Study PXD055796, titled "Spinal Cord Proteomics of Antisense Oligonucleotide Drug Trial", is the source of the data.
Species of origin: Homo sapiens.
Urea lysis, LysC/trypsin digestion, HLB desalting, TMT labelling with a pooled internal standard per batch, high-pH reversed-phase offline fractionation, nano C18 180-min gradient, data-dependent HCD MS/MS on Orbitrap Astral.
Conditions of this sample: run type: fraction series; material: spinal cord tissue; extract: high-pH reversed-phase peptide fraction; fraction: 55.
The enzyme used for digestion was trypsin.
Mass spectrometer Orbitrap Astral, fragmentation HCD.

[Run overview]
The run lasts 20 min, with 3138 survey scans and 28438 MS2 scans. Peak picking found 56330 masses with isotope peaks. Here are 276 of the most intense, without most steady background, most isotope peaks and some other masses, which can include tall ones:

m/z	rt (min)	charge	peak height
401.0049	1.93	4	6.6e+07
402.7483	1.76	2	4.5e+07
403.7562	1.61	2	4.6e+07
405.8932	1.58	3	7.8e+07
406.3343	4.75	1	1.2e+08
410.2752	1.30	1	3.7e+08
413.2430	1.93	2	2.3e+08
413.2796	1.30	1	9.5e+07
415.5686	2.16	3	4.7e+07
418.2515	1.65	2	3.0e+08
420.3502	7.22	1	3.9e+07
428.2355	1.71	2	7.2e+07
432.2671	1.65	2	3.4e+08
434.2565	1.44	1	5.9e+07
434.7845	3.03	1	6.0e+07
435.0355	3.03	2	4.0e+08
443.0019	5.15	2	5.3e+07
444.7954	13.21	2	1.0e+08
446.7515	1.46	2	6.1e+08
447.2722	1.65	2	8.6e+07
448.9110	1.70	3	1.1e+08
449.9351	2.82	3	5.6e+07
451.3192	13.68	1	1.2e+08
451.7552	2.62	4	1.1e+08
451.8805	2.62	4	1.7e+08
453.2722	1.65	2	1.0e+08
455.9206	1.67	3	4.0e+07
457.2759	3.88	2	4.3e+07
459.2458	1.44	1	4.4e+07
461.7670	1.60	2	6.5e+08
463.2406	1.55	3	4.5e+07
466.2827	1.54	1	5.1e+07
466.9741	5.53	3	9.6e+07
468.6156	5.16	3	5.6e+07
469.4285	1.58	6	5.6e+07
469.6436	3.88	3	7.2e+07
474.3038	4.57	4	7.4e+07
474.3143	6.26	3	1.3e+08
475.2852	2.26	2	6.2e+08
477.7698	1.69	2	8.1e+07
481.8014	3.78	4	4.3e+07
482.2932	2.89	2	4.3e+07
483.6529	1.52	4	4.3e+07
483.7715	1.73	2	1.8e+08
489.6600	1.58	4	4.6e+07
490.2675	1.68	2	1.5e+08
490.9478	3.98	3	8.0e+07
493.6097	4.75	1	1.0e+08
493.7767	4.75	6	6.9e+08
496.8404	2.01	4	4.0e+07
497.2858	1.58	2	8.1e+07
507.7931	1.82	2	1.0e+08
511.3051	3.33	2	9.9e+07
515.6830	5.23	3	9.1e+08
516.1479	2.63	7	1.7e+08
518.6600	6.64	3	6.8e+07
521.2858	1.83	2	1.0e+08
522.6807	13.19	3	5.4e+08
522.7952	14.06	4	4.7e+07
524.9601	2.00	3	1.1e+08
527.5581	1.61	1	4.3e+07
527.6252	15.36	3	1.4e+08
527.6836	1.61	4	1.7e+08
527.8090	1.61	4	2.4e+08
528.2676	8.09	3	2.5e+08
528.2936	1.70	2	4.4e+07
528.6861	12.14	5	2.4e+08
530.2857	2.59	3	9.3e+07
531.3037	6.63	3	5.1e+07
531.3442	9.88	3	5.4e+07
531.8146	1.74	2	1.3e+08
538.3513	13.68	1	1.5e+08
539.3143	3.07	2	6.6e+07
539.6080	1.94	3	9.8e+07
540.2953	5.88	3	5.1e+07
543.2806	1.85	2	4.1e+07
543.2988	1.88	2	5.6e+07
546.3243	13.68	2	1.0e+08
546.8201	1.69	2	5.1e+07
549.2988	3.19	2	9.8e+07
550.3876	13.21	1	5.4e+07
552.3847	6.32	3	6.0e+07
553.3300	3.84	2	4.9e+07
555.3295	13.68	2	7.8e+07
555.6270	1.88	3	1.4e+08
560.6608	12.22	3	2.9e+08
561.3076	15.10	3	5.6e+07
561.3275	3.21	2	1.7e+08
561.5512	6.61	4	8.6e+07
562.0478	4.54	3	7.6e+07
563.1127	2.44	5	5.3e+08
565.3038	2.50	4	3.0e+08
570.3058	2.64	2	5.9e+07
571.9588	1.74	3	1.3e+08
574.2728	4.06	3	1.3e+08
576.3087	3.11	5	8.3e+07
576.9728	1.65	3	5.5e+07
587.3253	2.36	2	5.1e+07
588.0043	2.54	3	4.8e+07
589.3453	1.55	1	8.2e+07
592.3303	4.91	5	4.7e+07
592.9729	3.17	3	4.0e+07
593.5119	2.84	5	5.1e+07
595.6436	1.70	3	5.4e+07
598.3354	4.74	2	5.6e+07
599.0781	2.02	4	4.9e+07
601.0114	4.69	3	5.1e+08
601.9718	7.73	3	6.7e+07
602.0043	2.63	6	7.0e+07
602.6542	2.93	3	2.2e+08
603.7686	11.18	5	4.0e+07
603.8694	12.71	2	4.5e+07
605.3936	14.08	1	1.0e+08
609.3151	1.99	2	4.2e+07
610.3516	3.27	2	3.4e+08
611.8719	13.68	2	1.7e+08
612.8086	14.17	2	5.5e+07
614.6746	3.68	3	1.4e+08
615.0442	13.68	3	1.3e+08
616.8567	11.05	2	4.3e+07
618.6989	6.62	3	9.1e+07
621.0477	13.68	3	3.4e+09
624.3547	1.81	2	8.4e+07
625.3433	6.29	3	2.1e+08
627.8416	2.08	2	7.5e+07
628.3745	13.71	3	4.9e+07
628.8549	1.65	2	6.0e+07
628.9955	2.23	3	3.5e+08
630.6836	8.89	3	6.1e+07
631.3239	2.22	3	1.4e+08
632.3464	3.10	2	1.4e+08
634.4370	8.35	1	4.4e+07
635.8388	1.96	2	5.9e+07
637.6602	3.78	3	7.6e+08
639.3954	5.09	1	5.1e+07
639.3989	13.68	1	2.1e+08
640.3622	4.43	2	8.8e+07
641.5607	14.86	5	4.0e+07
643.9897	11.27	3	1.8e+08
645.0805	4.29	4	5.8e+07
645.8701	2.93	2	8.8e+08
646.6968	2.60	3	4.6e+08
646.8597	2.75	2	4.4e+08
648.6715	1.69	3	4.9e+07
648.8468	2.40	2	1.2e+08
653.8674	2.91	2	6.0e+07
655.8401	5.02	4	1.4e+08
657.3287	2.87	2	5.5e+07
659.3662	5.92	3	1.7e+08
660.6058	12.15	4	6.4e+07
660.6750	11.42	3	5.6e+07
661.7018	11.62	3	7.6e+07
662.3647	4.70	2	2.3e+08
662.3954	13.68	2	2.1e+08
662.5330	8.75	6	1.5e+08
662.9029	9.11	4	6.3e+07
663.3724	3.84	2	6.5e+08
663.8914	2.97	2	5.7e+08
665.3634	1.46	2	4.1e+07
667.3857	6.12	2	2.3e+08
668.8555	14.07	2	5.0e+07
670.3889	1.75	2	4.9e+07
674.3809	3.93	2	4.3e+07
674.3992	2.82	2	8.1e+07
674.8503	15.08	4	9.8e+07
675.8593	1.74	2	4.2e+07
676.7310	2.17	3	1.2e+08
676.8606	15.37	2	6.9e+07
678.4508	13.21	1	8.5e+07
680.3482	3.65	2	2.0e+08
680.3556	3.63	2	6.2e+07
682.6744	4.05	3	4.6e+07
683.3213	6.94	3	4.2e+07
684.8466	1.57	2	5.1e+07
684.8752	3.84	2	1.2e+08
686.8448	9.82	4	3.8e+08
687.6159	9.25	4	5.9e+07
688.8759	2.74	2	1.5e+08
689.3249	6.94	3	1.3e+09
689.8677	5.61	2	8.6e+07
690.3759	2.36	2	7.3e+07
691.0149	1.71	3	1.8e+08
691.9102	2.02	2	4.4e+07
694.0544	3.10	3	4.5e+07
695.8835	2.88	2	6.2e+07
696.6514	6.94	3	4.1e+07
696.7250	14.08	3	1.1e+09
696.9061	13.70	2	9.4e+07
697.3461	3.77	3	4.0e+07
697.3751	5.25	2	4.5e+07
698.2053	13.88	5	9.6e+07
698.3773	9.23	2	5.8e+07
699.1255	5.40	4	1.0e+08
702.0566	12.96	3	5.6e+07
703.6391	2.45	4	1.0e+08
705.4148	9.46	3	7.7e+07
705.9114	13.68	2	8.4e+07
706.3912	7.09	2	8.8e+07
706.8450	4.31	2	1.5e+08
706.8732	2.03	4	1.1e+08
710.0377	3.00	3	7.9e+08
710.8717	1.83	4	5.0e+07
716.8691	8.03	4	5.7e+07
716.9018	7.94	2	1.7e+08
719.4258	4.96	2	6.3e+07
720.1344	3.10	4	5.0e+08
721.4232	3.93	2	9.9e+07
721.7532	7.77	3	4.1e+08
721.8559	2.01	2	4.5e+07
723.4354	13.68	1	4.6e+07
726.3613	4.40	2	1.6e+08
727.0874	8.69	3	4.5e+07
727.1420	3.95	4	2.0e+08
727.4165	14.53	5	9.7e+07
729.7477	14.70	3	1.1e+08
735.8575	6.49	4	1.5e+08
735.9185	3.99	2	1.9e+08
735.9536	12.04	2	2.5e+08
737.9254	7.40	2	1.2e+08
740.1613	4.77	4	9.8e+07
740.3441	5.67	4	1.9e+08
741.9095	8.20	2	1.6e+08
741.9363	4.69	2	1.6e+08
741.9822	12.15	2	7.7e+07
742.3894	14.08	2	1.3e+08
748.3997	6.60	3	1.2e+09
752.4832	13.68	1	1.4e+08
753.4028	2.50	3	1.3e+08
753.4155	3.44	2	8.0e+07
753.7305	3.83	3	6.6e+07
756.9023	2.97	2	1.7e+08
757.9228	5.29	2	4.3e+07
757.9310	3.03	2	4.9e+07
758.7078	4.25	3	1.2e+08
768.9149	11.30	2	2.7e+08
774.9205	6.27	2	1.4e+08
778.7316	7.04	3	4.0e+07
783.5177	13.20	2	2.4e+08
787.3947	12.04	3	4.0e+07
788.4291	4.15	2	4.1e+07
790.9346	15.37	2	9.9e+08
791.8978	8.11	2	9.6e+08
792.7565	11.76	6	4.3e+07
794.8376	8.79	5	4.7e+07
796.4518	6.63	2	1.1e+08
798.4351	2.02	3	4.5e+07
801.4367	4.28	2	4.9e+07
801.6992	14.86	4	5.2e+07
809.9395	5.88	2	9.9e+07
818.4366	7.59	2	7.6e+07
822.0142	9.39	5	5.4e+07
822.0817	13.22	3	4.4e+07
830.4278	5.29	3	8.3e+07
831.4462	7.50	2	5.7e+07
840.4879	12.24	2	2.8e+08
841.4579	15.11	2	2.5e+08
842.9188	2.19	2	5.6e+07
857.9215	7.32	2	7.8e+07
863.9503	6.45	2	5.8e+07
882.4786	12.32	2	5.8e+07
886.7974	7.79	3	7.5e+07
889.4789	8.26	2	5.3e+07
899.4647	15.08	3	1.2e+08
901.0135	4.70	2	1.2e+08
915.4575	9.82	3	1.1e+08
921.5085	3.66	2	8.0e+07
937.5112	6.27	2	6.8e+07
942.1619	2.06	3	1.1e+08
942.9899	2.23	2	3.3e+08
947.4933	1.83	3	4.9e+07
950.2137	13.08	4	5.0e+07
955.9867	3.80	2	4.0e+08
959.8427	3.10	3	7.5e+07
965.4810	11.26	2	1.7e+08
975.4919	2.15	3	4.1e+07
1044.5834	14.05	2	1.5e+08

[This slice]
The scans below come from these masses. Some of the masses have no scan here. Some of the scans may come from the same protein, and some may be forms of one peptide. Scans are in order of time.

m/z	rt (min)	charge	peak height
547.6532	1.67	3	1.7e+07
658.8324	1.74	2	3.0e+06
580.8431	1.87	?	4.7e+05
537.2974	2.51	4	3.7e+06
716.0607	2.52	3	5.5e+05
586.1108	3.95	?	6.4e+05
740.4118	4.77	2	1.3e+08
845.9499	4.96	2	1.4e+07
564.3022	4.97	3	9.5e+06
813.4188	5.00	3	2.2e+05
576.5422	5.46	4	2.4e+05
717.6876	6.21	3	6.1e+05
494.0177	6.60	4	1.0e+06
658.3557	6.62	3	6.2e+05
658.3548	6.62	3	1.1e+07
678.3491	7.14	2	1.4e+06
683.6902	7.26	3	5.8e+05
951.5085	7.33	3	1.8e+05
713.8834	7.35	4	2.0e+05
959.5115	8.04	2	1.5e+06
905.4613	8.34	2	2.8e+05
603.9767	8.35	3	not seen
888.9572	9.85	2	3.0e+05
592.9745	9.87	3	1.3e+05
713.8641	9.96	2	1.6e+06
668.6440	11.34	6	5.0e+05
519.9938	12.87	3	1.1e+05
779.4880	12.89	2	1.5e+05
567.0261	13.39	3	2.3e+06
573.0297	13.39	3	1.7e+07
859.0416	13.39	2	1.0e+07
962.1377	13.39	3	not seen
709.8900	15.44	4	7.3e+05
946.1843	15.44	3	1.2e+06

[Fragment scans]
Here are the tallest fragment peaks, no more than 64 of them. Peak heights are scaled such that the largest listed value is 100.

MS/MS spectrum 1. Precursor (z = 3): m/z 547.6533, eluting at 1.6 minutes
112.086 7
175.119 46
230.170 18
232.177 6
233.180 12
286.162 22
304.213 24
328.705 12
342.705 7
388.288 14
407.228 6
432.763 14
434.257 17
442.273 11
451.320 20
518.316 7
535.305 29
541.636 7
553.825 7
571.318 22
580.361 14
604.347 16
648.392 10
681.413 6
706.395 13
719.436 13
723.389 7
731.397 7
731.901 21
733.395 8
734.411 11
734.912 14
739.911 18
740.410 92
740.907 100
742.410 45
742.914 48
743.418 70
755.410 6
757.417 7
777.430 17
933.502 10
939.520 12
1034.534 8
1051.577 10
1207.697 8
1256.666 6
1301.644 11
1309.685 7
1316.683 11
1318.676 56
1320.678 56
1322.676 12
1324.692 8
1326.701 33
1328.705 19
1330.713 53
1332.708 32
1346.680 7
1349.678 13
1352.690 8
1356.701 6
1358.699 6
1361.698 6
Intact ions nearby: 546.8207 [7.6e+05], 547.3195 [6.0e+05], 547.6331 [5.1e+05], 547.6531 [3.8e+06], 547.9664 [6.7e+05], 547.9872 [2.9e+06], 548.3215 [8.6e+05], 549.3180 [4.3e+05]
Leading candidate: [TMTpro]-ETIEQEK[TMTpro]R
ID confidence: very high, 99%
Fragment matches:
| m/z | ion |
|---|---|
| 175.119 | y1 |
| 535.305 | b2 |
| 304.213 | y2 2+ |
| 434.257 | b1 |
| 777.430 | b4 |
| 604.347 | y7 2+ |
| 432.763 | y4 2+ |
| 719.436 | y3-NH3 |
| 648.392 | b3 |
| 1034.534 | b6 |
| 1207.697 | y7 |
| 553.825 | y6 2+ |
| 112.086 | R-NH3 immonium |

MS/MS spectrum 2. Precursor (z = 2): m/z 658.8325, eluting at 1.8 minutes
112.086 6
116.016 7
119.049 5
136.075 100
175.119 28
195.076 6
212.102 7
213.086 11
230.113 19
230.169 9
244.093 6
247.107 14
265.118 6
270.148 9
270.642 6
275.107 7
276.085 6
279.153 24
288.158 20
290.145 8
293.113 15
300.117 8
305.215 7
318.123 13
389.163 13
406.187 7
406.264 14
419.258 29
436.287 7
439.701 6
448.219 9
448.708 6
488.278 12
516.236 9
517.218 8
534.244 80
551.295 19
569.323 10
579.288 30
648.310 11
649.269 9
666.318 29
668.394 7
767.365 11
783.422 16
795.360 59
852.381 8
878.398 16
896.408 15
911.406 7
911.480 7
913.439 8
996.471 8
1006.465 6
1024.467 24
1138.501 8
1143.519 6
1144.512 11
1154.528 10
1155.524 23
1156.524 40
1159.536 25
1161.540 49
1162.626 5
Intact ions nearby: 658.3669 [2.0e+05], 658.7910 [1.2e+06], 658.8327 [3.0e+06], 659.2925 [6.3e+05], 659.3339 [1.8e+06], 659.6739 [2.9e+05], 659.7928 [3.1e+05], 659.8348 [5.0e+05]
Leading candidate: [TMTpro]-TYVDQAC[Carbamidomethyl]R
ID confidence: very high, 99%
Fragment matches:
| m/z | ion |
|---|---|
| 136.075 | Y immonium |
| 534.244 | y4 |
| 175.119 | y1 |
| 783.422 | b4 |
| 406.264 | b1 |
| 318.123 | y2-NH3 |
| 389.163 | y3-NH3 |
| 569.323 | b2 |
| 516.236 | y4-H2O |
| 649.269 | y5 |
| 517.218 | y4-NH3 |
| 668.394 | b3 |
| 911.480 | b5 |
| 406.187 | y3 |
| 911.406 | y7 |
| 305.215 | whole tag |
| 112.086 | R-NH3 immonium |

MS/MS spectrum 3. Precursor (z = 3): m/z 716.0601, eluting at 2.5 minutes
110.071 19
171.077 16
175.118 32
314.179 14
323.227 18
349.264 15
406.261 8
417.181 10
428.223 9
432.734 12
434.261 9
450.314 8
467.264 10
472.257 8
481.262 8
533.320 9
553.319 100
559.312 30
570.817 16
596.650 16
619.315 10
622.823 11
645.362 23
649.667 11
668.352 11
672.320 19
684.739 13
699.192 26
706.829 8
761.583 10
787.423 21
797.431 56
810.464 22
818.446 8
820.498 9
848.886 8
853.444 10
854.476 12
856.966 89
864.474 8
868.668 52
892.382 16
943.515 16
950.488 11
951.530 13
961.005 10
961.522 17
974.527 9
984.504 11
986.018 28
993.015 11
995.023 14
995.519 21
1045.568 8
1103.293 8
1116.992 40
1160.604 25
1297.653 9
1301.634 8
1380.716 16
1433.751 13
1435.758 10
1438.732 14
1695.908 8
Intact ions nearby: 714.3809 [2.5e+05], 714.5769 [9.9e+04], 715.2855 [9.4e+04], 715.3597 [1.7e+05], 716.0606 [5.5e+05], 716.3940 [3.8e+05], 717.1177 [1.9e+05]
Leading candidate: [TMTpro]-EPQGALERPPVDHGLAR
ID confidence: very high, 99%
Fragment matches:
| m/z | ion |
|---|---|
| 553.319 | y5 |
| 856.966 | y16 2+ |
| 797.431 | b12 2+ |
| 175.118 | y1 |
| 559.312 | y10 2+ |
| 787.423 | b5 |
| 110.071 | H immonium |
| 961.522 | y9 |
| 943.515 | y9-H2O |
| 432.734 | y8 2+ |
| 668.352 | y6 |
| 619.315 | internal PVDHGL |
| 467.264 | internal PQGAL |
| 434.261 | b1 |
| 406.261 | a1 |
| 472.257 | y9-H2O 2+ |
| 481.262 | y9 2+ |
| 864.474 | y8 |
| 1695.908 | y16-NH3 |

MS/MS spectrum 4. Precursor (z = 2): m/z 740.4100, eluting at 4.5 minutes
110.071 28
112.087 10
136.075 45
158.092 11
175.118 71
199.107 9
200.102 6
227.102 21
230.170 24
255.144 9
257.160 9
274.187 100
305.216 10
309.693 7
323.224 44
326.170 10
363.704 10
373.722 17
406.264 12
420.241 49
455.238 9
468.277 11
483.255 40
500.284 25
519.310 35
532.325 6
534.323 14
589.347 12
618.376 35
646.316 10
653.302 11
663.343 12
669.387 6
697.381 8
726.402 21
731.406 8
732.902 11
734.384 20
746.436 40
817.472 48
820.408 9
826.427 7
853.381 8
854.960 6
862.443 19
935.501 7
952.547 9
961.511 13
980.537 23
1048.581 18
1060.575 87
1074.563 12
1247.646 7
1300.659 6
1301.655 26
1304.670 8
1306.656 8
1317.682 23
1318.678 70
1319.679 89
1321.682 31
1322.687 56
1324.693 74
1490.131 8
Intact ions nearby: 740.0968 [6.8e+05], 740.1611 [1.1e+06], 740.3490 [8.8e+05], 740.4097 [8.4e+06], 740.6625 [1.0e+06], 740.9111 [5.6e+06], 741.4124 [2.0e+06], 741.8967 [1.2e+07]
Leading candidate: [TMTpro]-DVVQAYPEVR
ID confidence: very high, 99%
Fragment matches:
| m/z | ion |
|---|---|
| 274.187 | y2 |
| 1060.575 | y9 |
| 175.118 | y1 |
| 420.241 | b1 |
| 817.472 | b5 |
| 136.075 | Y immonium |
| 483.255 | y4-NH3 |
| 746.436 | b4 |
| 618.376 | b3 |
| 519.310 | b2 |
| 500.284 | y4 |
| 980.537 | b6 |
| 227.102 | internal PE |
| 734.384 | y6 |
| 862.443 | y7 |
| 961.511 | y8 |
| 663.343 | y5 |
| 158.092 | y1-NH3 |
| 112.087 | R-NH3 immonium |
| 305.216 | whole tag |
| 646.316 | y5-NH3 |
| 326.170 | internal PEV |
| 952.547 | a6 |
| 257.160 | y2-NH3 |
| 199.107 | internal PE-CO |
| 731.406 | precursor-H2O 2+ |
| 200.102 | internal QA |

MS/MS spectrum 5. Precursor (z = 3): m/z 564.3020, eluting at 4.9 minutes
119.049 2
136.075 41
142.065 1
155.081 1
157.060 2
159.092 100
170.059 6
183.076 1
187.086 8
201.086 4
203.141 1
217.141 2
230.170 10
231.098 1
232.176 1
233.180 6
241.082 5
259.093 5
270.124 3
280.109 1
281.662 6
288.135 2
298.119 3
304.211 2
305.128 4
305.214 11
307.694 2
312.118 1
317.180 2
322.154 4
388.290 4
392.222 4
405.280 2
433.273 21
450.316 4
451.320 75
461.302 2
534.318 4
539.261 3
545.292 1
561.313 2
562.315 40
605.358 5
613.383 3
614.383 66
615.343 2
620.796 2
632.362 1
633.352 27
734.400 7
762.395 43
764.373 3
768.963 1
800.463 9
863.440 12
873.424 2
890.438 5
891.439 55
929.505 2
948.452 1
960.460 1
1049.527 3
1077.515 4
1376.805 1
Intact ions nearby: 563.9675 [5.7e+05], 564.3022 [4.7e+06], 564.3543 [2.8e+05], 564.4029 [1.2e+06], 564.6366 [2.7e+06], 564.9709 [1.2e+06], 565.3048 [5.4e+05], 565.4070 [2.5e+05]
Leading candidate: [TMTpro]-QEAEEWYK[TMTpro]
ID confidence: very high, 99%
Fragment matches:
| m/z | ion |
|---|---|
| 159.092 | W immonium |
| 451.320 | y1 |
| 614.383 | y2 |
| 891.439 | b5 |
| 762.395 | b4 |
| 136.075 | Y immonium |
| 562.315 | b2 |
| 633.352 | b3 |
| 433.273 | b1 |
| 863.440 | a5 |
| 305.214 | whole tag |
| 800.463 | y3 |
| 734.400 | a4 |
| 241.082 | internal EE-H2O |
| 605.358 | a3 |
| 259.093 | internal EE |
| 392.222 | y3-NH3 2+ |
| 1077.515 | b6 |
| 534.318 | a2 |
| 201.086 | internal EA |
| 1049.527 | a6 |
| 307.694 | y2 2+ |
| 615.343 | b3-H2O |
| 405.280 | a1 |
| 929.505 | y4 |
| 873.424 | b5-H2O |
| 183.076 | internal EA-H2O |
| 545.292 | b2-NH3 |
| 231.098 | internal EE-CO |

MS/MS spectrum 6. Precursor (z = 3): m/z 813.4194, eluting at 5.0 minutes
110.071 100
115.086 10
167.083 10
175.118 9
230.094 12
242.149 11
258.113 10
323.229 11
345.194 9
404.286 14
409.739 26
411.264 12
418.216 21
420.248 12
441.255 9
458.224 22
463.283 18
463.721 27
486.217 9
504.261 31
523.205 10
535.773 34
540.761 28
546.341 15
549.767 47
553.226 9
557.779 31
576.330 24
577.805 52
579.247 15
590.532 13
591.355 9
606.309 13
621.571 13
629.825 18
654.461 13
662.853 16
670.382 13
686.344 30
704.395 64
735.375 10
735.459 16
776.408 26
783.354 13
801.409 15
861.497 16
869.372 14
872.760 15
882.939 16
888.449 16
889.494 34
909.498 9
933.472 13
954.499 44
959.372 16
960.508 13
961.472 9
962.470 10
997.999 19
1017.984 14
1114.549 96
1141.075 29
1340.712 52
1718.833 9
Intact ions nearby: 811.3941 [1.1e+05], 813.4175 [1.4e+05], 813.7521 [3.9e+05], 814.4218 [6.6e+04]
Leading candidate: [TMTpro]-VGDQPC[Carbamidomethyl]HLLPEQQSEQLR
ID confidence: very high, 99%
Fragment matches:
| m/z | ion |
|---|---|
| 110.071 | H immonium |
| 1114.549 | y9 |
| 704.395 | b4 |
| 1340.712 | y11 |
| 549.767 | b7 2+ |
| 557.779 | y9 2+ |
| 540.761 | b7-H2O 2+ |
| 576.330 | b3 |
| 458.224 | internal SEQL |
| 662.853 | b9 2+ |
| 888.449 | y7 |
| 404.286 | b1 |
| 1017.984 | y17 2+ |
| 933.472 | a6 |
| 606.309 | b8 2+ |
| 962.470 | b6 iso1 |
| 523.205 | internal QPC[Carbamidomethyl]H |
| 961.472 | b6 |
| 175.118 | y1 |

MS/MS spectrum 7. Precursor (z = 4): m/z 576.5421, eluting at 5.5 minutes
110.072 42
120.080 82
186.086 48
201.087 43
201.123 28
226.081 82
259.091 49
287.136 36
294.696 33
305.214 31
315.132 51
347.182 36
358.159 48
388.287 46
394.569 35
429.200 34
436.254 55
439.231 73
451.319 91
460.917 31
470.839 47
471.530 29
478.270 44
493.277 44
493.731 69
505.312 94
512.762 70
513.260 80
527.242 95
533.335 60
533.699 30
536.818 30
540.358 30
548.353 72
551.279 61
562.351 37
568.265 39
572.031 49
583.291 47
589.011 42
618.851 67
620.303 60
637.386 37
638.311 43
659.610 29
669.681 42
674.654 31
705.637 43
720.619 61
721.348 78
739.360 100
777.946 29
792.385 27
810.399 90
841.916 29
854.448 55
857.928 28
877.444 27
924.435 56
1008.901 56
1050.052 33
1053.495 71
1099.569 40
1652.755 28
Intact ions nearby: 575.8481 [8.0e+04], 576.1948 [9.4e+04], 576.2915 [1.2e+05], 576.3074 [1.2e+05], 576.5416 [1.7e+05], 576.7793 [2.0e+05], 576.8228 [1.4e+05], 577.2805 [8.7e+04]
Leading candidate: unknown

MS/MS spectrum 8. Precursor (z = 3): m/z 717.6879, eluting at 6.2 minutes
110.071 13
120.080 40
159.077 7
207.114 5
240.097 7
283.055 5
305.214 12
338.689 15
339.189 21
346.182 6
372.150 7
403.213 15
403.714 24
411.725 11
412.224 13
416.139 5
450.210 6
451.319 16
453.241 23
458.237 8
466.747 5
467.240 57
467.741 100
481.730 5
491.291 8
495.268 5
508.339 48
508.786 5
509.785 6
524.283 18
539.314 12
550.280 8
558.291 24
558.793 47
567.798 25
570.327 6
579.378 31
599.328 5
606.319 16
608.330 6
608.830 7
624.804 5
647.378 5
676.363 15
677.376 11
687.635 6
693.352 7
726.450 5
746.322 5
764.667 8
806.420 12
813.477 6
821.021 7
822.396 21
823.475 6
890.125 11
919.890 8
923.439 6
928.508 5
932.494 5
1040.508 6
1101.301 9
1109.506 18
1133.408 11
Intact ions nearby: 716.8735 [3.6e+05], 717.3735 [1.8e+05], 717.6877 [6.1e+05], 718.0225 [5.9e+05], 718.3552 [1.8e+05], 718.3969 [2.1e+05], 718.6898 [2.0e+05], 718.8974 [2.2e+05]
Leading candidate: [TMTpro]-WDSETGENDSFAGK[TMTpro]
ID confidence: very high, 99%
Fragment matches:
| m/z | ion |
|---|---|
| 508.339 | y2 |
| 120.080 | F immonium |
| 579.378 | y3 |
| 822.396 | b4 |
| 1109.506 | b7 |
| 451.319 | y1 |
| 606.319 | b2 |
| 305.214 | whole tag |
| 491.291 | b1 |
| 693.352 | b3 |
| 923.439 | b5 |
| 813.477 | y5 |
| 928.508 | y6 |
| 416.139 | internal GEND |
| 726.450 | y4 |

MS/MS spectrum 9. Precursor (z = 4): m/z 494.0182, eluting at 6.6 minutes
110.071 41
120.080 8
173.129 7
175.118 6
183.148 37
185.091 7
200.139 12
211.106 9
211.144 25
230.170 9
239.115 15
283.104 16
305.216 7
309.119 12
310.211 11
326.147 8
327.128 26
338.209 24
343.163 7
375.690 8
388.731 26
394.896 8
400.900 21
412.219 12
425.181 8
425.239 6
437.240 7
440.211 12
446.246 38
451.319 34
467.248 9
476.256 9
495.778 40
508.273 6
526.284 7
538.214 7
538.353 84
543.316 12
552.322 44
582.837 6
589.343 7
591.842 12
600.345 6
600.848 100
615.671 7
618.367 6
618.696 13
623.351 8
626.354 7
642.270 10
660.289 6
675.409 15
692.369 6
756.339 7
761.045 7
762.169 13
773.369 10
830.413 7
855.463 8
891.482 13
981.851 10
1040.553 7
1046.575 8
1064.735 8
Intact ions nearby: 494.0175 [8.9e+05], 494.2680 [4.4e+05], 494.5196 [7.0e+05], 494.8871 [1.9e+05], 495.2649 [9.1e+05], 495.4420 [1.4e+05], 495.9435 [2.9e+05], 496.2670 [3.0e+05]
Leading candidate: ETNLDSLPLVDTHSK[TMTpro]
ID confidence: very high, 99%
Fragment matches:
| m/z | ion |
|---|---|
| 600.848 | y8 2+ |
| 538.353 | y2 |
| 552.322 | y7 2+ |
| 110.071 | H immonium |
| 495.778 | y6 2+ |
| 446.246 | y5 2+ |
| 183.148 | internal LP-CO |
| 451.319 | y1 |
| 327.128 | b3-H2O |
| 388.731 | y4 2+ |
| 211.144 | internal LP |
| 338.209 | y3 2+ |
| 400.900 | y8 3+ |
| 239.115 | internal TH |
| 675.409 | y3 |
| 891.482 | y5 |
| 440.211 | b4-H2O |
| 543.316 | y7-H2O 2+ |
| 591.842 | y8-H2O 2+ |
| 310.211 | internal PLV |
| 773.369 | b7 |
| 642.270 | b6-H2O |
| 326.147 | internal THS |
| 305.216 | whole tag |
| 437.240 | y5-H2O 2+ |
| 756.339 | b7-NH3 |
| 526.284 | internal PLVDT |
| 343.163 | internal NLD |
| 425.239 | internal PLVD |
| 660.289 | b6 |

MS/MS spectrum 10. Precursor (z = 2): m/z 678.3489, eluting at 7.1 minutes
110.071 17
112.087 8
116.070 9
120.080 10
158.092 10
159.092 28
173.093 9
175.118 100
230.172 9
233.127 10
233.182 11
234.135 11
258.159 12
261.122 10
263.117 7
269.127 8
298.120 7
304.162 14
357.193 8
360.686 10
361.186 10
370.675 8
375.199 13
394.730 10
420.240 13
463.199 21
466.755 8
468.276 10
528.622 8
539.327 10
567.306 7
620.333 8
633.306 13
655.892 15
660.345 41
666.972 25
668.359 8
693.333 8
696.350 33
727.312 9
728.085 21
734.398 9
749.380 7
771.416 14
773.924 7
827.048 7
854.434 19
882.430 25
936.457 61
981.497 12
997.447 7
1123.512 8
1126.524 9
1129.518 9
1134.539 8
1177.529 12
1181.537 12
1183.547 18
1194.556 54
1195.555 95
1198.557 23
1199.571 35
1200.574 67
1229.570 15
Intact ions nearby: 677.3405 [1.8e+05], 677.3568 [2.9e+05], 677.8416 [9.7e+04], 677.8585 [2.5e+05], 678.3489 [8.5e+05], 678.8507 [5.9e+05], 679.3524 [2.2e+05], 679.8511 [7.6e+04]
Leading candidate: [TMTpro]-N[Deamidated]FEWVAER
ID confidence: very high, 99%
Fragment matches:
| m/z | ion |
|---|---|
| 175.118 | y1 |
| 936.457 | y7 |
| 660.345 | y5 |
| 696.350 | b3 |
| 159.092 | W immonium |
| 882.430 | b4 |
| 463.199 | internal FEW |
| 854.434 | a4 |
| 304.162 | y2 |
| 375.199 | y3 |
| 420.240 | b1 |
| 981.497 | b5 |
| 120.080 | F immonium |
| 158.092 | y1-NH3 |
| 357.193 | internal WVA |
| 668.359 | a3 |
| 112.087 | R-NH3 immonium |
| 567.306 | b2 |

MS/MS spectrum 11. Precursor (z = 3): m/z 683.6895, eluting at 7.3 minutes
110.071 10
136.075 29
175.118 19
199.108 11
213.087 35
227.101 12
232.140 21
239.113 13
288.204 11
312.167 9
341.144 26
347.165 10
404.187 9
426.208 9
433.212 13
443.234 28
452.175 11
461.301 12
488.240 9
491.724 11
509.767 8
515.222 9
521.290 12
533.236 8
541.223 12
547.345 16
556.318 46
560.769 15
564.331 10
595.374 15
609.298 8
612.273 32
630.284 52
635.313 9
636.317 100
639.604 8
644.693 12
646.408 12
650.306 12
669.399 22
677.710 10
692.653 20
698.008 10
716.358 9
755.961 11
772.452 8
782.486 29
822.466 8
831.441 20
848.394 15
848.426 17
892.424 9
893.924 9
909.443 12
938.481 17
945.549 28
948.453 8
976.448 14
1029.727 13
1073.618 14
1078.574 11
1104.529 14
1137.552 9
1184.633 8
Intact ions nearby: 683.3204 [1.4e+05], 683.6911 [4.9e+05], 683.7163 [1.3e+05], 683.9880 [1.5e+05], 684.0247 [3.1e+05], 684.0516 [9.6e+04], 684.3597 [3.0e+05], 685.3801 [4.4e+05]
Leading candidate: [TMTpro]-SEDPDQQYLILNT[Dehydrated]AR
ID confidence: high, 85%
Fragment matches:
| m/z | ion |
|---|---|
| 636.317 | b3 |
| 556.318 | y5 |
| 136.075 | Y immonium |
| 782.486 | y7 |
| 945.549 | y8 |
| 443.234 | y4 |
| 341.144 | internal PDQ |
| 669.399 | y6 |
| 175.118 | y1 |
| 848.394 | b5 |
| 1104.529 | b7 |
| 976.448 | b6 |
| 1073.618 | y9 |
| 521.290 | b2 |
| 426.208 | y4-NH3 |
| 312.167 | y3-NH3 |
| 1184.633 | y10-NH3 |
| 948.453 | a6 |

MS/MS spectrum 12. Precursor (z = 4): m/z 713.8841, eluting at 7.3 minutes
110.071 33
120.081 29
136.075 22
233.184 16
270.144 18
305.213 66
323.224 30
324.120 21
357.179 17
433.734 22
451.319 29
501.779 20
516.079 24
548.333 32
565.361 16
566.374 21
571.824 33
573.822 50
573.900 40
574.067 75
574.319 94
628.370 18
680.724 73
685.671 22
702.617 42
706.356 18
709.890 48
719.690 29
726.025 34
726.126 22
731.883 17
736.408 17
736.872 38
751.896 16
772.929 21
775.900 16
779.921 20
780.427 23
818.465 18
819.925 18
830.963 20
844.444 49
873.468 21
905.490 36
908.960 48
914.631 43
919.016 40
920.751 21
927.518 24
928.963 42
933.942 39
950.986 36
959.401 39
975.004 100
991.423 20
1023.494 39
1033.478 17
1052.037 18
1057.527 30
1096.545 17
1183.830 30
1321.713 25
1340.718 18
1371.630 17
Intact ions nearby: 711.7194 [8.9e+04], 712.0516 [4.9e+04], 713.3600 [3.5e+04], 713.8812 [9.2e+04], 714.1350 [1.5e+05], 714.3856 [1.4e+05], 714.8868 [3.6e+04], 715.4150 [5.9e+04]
Leading candidate: [TMTpro]-IREDLPNLESSEETEQINK[TMTpro]
ID confidence: very high, 99%
Fragment matches:
| m/z | ion |
|---|---|
| 574.319 | y7-H2O 2+ |
| 305.213 | whole tag |
| 844.444 | b12 2+ |
| 908.960 | b13 2+ |
| 950.986 | b14-NH3 2+ |
| 571.824 | b7 2+ |
| 548.333 | y2-NH3 |
| 451.319 | y1 |
| 780.427 | b11 2+ iso1 |
| 779.921 | b11 2+ |
| 818.465 | b4 |
| 628.370 | b8 2+ |
| 736.408 | b10 2+ |
| 565.361 | y2 |

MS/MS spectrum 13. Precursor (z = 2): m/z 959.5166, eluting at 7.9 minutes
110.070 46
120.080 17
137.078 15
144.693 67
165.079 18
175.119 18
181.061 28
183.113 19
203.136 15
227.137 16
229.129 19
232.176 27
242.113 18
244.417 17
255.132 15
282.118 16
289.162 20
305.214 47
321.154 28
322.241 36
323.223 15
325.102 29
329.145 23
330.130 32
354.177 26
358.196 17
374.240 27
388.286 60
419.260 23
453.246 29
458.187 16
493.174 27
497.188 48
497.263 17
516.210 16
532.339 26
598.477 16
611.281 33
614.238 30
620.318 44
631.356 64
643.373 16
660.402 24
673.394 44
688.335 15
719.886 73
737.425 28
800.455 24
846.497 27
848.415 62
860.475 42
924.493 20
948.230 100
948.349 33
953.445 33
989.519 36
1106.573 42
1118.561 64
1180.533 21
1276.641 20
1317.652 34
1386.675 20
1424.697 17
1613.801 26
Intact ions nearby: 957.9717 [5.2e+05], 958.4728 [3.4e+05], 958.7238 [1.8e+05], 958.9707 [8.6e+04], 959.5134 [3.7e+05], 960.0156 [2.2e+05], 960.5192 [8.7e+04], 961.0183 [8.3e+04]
Against scan 5, the neutral mass is about 227.13 Da heavier. The peaks in common include scan 5's y3. Moved by the same mass: scan 5's b1 to 660.402 (b3 here), b3 to 860.475 (b5 here), b4 to 989.519 (b6 here), b5 to 1118.561 (b7 here).
Leading candidate: [TMTpro]-NLQEAEEWYK[TMTpro]
ID confidence: high, 90%
Fragment matches:
| m/z | ion |
|---|---|
| 1118.561 | b7 |
| 305.214 | whole tag |
| 860.475 | b5 |
| 989.519 | b6 |
| 532.339 | b2 |
| 660.402 | b3 |
| 800.455 | y3 |
| 419.260 | b1 |
| 1386.675 | y8 |
| 643.373 | b3-NH3 |

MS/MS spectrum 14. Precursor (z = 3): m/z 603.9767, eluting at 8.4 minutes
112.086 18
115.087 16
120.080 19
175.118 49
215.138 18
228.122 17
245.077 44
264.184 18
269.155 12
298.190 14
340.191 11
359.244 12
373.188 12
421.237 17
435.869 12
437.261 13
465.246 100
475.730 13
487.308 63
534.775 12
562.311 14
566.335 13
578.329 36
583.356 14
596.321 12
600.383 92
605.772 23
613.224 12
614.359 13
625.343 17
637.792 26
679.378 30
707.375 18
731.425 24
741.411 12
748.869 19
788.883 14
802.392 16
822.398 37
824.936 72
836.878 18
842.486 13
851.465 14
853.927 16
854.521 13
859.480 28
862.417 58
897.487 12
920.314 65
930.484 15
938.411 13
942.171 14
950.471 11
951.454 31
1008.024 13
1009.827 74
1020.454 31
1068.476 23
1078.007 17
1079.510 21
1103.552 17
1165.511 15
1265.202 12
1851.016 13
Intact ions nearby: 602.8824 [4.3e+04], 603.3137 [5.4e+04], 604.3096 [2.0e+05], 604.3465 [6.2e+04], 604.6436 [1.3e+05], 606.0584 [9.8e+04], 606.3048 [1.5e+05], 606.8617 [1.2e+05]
Leading candidate: [TMTpro]-C[Carbamidomethyl]LEDEQMLQAIR
ID confidence: very high, 99%
Fragment matches:
| m/z | ion |
|---|---|
| 465.246 | b1 |
| 600.383 | y5 |
| 487.308 | y4 |
| 175.118 | y1 |
| 822.398 | b4 |
| 578.329 | b2 |
| 951.454 | b5 |
| 679.378 | a3 |
| 859.480 | y7 |
| 731.425 | y6 |
| 1079.510 | b6 |
| 112.086 | R-NH3 immonium |
| 707.375 | b3 |
| 1103.552 | y9 |
| 583.356 | y5-NH3 |
| 373.188 | internal QML |
| 359.244 | y3 |

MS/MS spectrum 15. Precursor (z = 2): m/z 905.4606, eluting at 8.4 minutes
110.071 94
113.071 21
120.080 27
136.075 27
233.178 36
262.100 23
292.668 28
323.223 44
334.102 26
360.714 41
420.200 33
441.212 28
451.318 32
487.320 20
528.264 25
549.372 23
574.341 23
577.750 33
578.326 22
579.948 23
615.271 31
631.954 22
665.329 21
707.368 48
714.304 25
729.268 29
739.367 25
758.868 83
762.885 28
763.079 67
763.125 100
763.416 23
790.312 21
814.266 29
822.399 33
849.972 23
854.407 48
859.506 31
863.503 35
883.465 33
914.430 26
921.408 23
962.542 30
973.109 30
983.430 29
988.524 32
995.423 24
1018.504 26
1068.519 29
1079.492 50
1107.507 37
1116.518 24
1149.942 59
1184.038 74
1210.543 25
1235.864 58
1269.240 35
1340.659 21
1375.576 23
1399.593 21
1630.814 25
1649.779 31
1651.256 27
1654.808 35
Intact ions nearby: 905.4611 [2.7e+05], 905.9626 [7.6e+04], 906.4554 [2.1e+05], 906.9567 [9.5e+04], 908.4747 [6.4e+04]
Same neutral mass as scan 14, at another charge and at about the same time. Shared peaks include scan 14's b2, b3, b4 and b6.
Leading candidate: [TMTpro]-C[Carbamidomethyl]LEDEQMLQAIR
ID confidence: high, 90%
Fragment matches:
| m/z | ion |
|---|---|
| 1079.492 | b6 |
| 707.368 | b3 |
| 822.399 | b4 |
| 988.524 | y8 |
| 1210.543 | b7 |
| 578.326 | b2 |

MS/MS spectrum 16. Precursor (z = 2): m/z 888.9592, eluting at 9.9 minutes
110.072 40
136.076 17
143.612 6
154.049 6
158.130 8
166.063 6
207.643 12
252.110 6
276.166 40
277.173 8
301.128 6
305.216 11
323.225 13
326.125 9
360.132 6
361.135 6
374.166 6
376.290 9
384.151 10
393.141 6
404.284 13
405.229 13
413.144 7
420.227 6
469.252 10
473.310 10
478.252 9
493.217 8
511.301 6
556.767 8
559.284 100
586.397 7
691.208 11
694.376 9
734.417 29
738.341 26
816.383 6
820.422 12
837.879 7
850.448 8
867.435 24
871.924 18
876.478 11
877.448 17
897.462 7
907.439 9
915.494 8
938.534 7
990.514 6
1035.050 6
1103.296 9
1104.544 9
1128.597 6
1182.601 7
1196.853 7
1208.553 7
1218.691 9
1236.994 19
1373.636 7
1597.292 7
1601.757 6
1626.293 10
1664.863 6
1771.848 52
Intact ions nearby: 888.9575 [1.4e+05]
Leading candidate: [TMTpro]-VWDDGIIDPADTR
ID confidence: very high, 99%
Fragment matches:
| m/z | ion |
|---|---|
| 559.284 | y5 |
| 276.166 | y2 |
| 877.448 | b5 |
| 404.284 | b1 |
| 820.422 | b4 |
| 305.216 | whole tag |
| 376.290 | a1 |
| 1373.636 | y12 |
| 374.166 | y3-NH3 |
| 990.514 | b6 |

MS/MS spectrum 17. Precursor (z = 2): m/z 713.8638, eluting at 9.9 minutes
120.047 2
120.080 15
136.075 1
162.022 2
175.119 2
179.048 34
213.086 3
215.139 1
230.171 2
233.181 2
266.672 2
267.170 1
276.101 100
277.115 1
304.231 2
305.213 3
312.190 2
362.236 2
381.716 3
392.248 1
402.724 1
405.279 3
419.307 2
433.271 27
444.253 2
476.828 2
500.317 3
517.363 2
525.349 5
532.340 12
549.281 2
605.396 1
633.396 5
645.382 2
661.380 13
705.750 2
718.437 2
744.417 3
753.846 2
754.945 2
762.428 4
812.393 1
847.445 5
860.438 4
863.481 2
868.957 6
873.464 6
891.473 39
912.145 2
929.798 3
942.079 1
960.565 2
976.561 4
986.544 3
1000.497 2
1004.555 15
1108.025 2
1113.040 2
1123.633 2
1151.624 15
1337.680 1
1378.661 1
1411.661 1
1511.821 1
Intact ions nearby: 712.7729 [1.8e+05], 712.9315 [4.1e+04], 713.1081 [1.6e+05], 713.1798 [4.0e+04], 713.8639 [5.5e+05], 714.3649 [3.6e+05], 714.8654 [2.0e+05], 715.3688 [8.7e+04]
Leading candidate: [TMTpro]-QVETELFPC[Carbamidomethyl]
ID confidence: very high, 99%
Fragment matches:
| m/z | ion |
|---|---|
| 276.101 | y2 |
| 891.473 | b5 |
| 179.048 | y1 |
| 433.271 | b1 |
| 120.080 | F immonium |
| 1004.555 | b6 |
| 1151.624 | b7 |
| 661.380 | b3 |
| 532.340 | b2 |
| 873.464 | b5-H2O |
| 762.428 | b4 |
| 976.561 | a6 |
| 305.213 | whole tag |
| 986.544 | b6-H2O |
| 744.417 | b4-H2O |
| 405.279 | a1 |
| 863.481 | a5 |
| 1123.633 | a7 |

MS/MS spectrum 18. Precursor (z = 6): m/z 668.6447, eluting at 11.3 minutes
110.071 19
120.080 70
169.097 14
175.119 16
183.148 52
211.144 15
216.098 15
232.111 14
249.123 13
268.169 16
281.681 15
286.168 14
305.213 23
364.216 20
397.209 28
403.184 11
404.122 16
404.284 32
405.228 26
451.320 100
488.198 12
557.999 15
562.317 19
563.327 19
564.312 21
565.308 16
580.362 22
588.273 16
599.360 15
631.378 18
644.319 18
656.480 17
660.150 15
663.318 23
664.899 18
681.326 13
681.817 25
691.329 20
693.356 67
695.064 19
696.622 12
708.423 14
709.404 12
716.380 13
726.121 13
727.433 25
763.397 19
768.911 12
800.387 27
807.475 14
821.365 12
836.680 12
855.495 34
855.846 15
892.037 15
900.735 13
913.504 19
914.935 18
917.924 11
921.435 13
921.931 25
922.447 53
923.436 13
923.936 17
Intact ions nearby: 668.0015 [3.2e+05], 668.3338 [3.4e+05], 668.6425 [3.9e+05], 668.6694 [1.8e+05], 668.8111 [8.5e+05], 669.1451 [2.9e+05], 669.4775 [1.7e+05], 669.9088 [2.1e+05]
Leading candidate: [TMTpro]-VC[Carbamidomethyl]ELDENNTPMC[Carbamidomethyl]VC[Carbamidomethyl]QDPTSC[Carbamidomethyl]PAPIGEFEK[TMTpro] selected as M+1
ID confidence: high, 90%
Fragment matches:
| m/z | ion |
|---|---|
| 451.320 | y1 |
| 120.080 | F immonium |
| 693.356 | b3 |
| 404.284 | b1 |
| 397.209 | internal PIGE |
| 727.433 | y3 |
| 305.213 | whole tag |
| 580.362 | y2 |
| 564.312 | b2 |
| 364.216 | y3 2+ |
| 563.327 | y2-NH3 |
| 913.504 | y5 |
| 562.317 | y7 2+ |
| 404.122 | internal C[Carbamidomethyl]QD |
| 281.681 | y2-H2O 2+ |
| 488.198 | internal PMC[Carbamidomethyl]V |

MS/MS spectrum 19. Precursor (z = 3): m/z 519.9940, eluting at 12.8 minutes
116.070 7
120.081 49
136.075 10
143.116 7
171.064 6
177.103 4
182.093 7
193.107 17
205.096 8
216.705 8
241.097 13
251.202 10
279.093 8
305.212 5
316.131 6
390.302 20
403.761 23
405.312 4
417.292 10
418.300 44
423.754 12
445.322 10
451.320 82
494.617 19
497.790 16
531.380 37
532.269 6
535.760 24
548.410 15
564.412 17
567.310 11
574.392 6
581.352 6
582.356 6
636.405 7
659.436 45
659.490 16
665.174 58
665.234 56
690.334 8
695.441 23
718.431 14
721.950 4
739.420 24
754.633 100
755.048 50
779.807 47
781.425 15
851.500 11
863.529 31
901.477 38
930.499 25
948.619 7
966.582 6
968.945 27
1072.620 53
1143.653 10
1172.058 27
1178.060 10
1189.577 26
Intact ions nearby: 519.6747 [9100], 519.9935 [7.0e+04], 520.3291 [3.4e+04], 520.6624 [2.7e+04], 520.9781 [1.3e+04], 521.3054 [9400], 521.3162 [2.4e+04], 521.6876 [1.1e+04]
Leading candidate: [TMTpro]-LIQFGLMK[TMTpro]
ID confidence: very high, 99%
Fragment matches:
| m/z | ion |
|---|---|
| 451.320 | y1 |
| 120.081 | F immonium |
| 659.436 | b3 |
| 418.300 | b1 |
| 531.380 | b2 |
| 863.529 | b5 |
| 695.441 | y3 |
| 390.302 | a1 |
| 582.356 | y2 |
| 305.212 | whole tag |

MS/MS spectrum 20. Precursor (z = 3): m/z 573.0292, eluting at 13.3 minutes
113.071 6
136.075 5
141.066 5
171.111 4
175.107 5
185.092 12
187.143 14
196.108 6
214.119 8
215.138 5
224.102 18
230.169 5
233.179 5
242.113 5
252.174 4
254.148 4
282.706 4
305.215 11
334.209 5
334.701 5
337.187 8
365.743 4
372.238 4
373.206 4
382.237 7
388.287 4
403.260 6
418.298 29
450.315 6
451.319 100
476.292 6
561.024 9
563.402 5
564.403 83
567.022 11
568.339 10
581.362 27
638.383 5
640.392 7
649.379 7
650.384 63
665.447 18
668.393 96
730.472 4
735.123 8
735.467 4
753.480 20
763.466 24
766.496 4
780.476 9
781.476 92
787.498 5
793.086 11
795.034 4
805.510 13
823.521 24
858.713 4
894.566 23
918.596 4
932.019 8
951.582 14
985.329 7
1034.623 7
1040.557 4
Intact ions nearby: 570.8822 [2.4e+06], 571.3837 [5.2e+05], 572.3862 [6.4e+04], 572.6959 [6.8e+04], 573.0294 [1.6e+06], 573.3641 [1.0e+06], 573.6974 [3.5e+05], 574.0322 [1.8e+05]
Leading candidate: [TMTpro]-LYSILGTTLK[TMTpro]
ID confidence: very high, 99%
Fragment matches:
| m/z | ion |
|---|---|
| 451.319 | y1 |
| 668.393 | b3 |
| 781.476 | b4 |
| 564.403 | y2 |
| 418.298 | b1 |
| 581.362 | b2 |
| 823.521 | y5 |
| 763.466 | b4-H2O |
| 894.566 | b5 |
| 753.480 | a4 |
| 665.447 | y3 |
| 187.143 | internal TL-CO |
| 951.582 | b6 |
| 805.510 | y5-H2O |
| 305.215 | whole tag |
| 567.022 | precursor-H2O 3+ |
| 1034.623 | b7-H2O |
| 640.392 | a3 |
| 403.260 | y5-H2O 2+ |
| 215.138 | internal TL |
| 136.075 | Y immonium |
| 766.496 | y4 |
| 918.596 | y6-H2O |
| 282.706 | y2 2+ |
| 373.206 | internal LGTT |
| 171.111 | internal LG |

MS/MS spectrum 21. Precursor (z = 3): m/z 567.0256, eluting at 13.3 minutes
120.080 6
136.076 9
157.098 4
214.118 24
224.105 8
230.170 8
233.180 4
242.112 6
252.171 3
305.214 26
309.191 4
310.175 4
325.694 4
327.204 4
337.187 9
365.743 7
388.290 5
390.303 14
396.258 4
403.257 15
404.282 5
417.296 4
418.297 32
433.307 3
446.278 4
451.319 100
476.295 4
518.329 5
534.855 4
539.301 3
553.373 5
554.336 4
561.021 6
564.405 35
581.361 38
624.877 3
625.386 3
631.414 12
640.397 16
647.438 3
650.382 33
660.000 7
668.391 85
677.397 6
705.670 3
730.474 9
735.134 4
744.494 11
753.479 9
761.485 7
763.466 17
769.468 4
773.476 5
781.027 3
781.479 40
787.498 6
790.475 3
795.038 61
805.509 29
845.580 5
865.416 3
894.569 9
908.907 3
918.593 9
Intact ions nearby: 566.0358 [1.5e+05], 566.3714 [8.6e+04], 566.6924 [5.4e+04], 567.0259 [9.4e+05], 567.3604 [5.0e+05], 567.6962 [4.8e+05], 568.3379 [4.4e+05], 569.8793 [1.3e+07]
Against scan 20, this peptide measures about 18.01 Da lighter. Recurring here: scan 20's b1, b2, b3, b4, b5, y1 and y2. Moved by the same mass: that scan's y3 to 647.438, y5 to 805.509.
Leading candidate: [TMTpro]-LYSILGTT[Dehydrated]LK[TMTpro]
ID confidence: moderate, 65%
Not ruled out: [TMTpro]-LYSILGT[Dehydrated]TLK[TMTpro] [very low, 20%]
Same sequence; the site is what is uncertain.
Fragment matches for the leading candidate:
| m/z | ion |
|---|---|
| 451.319 | y1 |
| 668.391 | b3 |
| 781.479 | b4 |
| 581.361 | b2 |
| 564.405 | y2 |
| 650.382 | b3-H2O |
| 418.297 | b1 |
| 805.509 | y5 |
| 305.214 | whole tag |
| 763.466 | b4-H2O |
| 640.397 | a3 |
| 403.257 | y5 2+ |
| 390.303 | a1 |
| 136.076 | Y immonium |
| 894.569 | b5 |
| 918.593 | y6 |
| 730.474 | y4-H2O |
| 753.479 | a4 |
| 224.105 | internal GTT[Dehydrated]-H2O |
| 365.743 | y4-H2O 2+ |
| 561.021 | precursor-H2O 3+ |
| 787.498 | y5-H2O |
| 242.112 | internal GTT[Dehydrated] |
| 553.373 | a2 |
| 433.307 | y1-H2O |
| 647.438 | y3 |

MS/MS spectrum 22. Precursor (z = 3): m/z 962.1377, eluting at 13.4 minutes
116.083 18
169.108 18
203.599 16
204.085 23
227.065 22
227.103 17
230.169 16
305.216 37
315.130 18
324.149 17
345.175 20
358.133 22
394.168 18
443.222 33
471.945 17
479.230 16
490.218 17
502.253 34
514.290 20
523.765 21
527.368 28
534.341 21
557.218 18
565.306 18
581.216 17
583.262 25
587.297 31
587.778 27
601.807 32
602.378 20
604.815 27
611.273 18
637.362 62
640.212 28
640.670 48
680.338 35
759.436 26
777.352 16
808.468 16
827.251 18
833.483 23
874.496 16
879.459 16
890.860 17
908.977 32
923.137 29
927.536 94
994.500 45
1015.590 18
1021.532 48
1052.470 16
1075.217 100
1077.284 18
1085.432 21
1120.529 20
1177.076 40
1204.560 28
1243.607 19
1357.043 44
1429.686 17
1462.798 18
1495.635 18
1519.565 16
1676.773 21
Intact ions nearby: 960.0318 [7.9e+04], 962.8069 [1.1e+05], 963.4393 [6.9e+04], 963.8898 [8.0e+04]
Leading candidate: [TMTpro]-NAFNQDITALMQGEETVGEEDIR
ID confidence: low, 40%
Fragment matches:
| m/z | ion |
|---|---|
| 637.362 | b3 |
| 994.500 | b6 |
| 305.216 | whole tag |
| 1676.773 | y15 |
| 879.459 | b5 |

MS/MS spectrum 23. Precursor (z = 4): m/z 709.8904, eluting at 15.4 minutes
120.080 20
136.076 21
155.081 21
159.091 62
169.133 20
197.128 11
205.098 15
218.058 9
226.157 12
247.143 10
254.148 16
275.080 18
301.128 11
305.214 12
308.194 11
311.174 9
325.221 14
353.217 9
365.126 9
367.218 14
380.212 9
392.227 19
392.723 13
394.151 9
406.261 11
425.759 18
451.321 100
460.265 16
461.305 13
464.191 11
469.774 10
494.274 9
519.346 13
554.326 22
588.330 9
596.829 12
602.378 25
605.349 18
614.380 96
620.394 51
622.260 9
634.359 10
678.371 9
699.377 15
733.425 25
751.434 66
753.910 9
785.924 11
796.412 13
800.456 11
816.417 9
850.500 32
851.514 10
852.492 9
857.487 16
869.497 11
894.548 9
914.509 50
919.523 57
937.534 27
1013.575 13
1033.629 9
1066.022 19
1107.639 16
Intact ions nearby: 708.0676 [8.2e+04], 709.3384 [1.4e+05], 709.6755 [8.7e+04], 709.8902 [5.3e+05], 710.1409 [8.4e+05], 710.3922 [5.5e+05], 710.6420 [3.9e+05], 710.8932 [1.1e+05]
Leading candidate: [TMTpro]-TLTMVSLGC[Carbamidomethyl]GFVGPVVGGWYK[TMTpro]
ID confidence: very high, 99%
Fragment matches:
| m/z | ion |
|---|---|
| 451.321 | y1 |
| 614.380 | y2 |
| 751.434 | b4 |
| 159.091 | W immonium |
| 919.523 | b6-H2O |
| 620.394 | b3 |
| 914.509 | y5 |
| 850.500 | b5 |
| 937.534 | b6 |
| 602.378 | b3-H2O |
| 733.425 | b4-H2O |
| 136.076 | Y immonium |
| 155.081 | internal GP |
| 120.080 | F immonium |
| 169.133 | internal PV-CO |
| 392.227 | y3-NH3 2+ |
| 275.080 | internal GC[Carbamidomethyl]G |
| 605.349 | y8 2+ |
| 1107.639 | b8 |
| 254.148 | internal VGP |
| 857.487 | y4 |
| 205.098 | internal GF |
| 519.346 | b2 |
| 1013.575 | y6 |
| 305.214 | whole tag |
| 596.829 | y8-NH3 2+ |
| 464.191 | internal GGWY |
| 197.128 | internal PV |
| 301.128 | internal GGW |
| 800.456 | y3 |
| 406.261 | b1 |
| 247.143 | internal FV |
| 218.058 | internal GC[Carbamidomethyl] |
| 353.217 | internal VGPV |
| 365.126 | internal C[Carbamidomethyl]GF |

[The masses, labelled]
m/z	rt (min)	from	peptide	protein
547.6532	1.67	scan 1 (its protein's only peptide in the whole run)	[TMTpro]-ETIEQEK[TMTpro]R	TMSB10 (rests on one peptide)
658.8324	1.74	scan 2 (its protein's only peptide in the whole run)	[TMTpro]-TYVDQAC[Carbamidomethyl]R	NXT2 (or a close relative) (rests on one peptide)
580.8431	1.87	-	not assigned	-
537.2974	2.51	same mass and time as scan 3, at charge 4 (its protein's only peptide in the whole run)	[TMTpro]-EPQGALERPPVDHGLAR	DHTKD1 (rests on one peptide)
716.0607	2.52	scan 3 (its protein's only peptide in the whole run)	[TMTpro]-EPQGALERPPVDHGLAR	DHTKD1 (rests on one peptide)
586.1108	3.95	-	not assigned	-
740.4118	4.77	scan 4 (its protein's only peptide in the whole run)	[TMTpro]-DVVQAYPEVR	DHX9 (rests on one peptide)
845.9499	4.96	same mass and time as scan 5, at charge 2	[TMTpro]-QEAEEWYK[TMTpro]	VIM (or a close relative)
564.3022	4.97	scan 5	[TMTpro]-QEAEEWYK[TMTpro]	VIM (or a close relative)
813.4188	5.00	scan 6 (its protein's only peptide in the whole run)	[TMTpro]-VGDQPC[Carbamidomethyl]HLLPEQQSEQLR	PLXNB1 (rests on one peptide)
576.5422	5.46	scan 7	not assigned	-
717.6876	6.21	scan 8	[TMTpro]-WDSETGENDSFAGK[TMTpro]	WDR1
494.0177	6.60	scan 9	ETNLDSLPLVDTHSK[TMTpro]	VIM
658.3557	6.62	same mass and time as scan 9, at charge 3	ETNLDSLPLVDTHSK[TMTpro]	VIM
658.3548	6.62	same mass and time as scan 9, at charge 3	ETNLDSLPLVDTHSK[TMTpro]	VIM
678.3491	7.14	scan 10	[TMTpro]-N[Deamidated]FEWVAER	PAICS
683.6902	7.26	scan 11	[TMTpro]-SEDPDQQYLILNT[Dehydrated]AR	VPS35
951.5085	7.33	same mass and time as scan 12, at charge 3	[TMTpro]-IREDLPNLESSEETEQINK[TMTpro]	VPS35
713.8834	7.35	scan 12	[TMTpro]-IREDLPNLESSEETEQINK[TMTpro]	VPS35
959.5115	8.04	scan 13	[TMTpro]-NLQEAEEWYK[TMTpro]	VIM (or a close relative)
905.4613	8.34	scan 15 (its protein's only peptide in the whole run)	[TMTpro]-C[Carbamidomethyl]LEDEQMLQAIR	MTMR7 (rests on one peptide)
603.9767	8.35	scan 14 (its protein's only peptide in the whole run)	[TMTpro]-C[Carbamidomethyl]LEDEQMLQAIR	MTMR7 (rests on one peptide)
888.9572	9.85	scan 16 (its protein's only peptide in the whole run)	[TMTpro]-VWDDGIIDPADTR	MCCC2 (rests on one peptide)
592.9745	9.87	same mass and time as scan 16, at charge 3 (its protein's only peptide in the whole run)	[TMTpro]-VWDDGIIDPADTR	MCCC2 (rests on one peptide)
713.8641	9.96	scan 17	[TMTpro]-QVETELFPC[Carbamidomethyl]	AKR7A2 (or a close relative)
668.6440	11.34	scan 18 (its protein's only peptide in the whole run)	[TMTpro]-VC[Carbamidomethyl]ELDENNTPMC[Carbamidomethyl]VC[Carbamidomethyl]QDPTSC[Carbamidomethyl]PAPIGEFEK[TMTpro] selected as M+1	SPARC (rests on one peptide)
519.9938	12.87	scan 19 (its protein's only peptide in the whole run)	[TMTpro]-LIQFGLMK[TMTpro]	NPRL2 (rests on one peptide)
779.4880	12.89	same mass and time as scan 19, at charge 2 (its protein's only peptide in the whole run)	[TMTpro]-LIQFGLMK[TMTpro]	NPRL2 (rests on one peptide)
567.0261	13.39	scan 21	[TMTpro]-LYSILGTT[Dehydrated]LK[TMTpro] (site uncertain)	WDR1
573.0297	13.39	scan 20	[TMTpro]-LYSILGTTLK[TMTpro]	WDR1
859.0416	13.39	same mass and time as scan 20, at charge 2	[TMTpro]-LYSILGTTLK[TMTpro]	WDR1
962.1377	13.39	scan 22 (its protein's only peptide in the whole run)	[TMTpro]-NAFNQDITALMQGEETVGEEDIR (only a guess)	MX1, if the peptide is right (rests on one peptide)
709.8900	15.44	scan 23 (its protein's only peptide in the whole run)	[TMTpro]-TLTMVSLGC[Carbamidomethyl]GFVGPVVGGWYK[TMTpro]	MPV17 (rests on one peptide)
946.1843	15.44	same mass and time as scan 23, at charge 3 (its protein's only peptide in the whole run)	[TMTpro]-TLTMVSLGC[Carbamidomethyl]GFVGPVVGGWYK[TMTpro]	MPV17 (rests on one peptide)

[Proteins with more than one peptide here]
- Scans 5, 9 and 13: 3 peptides of Vimentin (VIM, P08670). These scans cover residues 283-292 and 425-439 of its 466 residues. 2 of the peptides could also come from a close relative.
- Scans 8, 20 and 21: 2 peptides of WD repeat-containing protein 1 (WDR1, O75083). These scans cover residues 349-362 and 471-480 of its 606 residues.
- Scans 11 and 12: 2 peptides of Vacuolar protein sorting-associated protein 35 (VPS35, Q96QK1). These scans cover residues 500-514 and 750-768 of its 796 residues.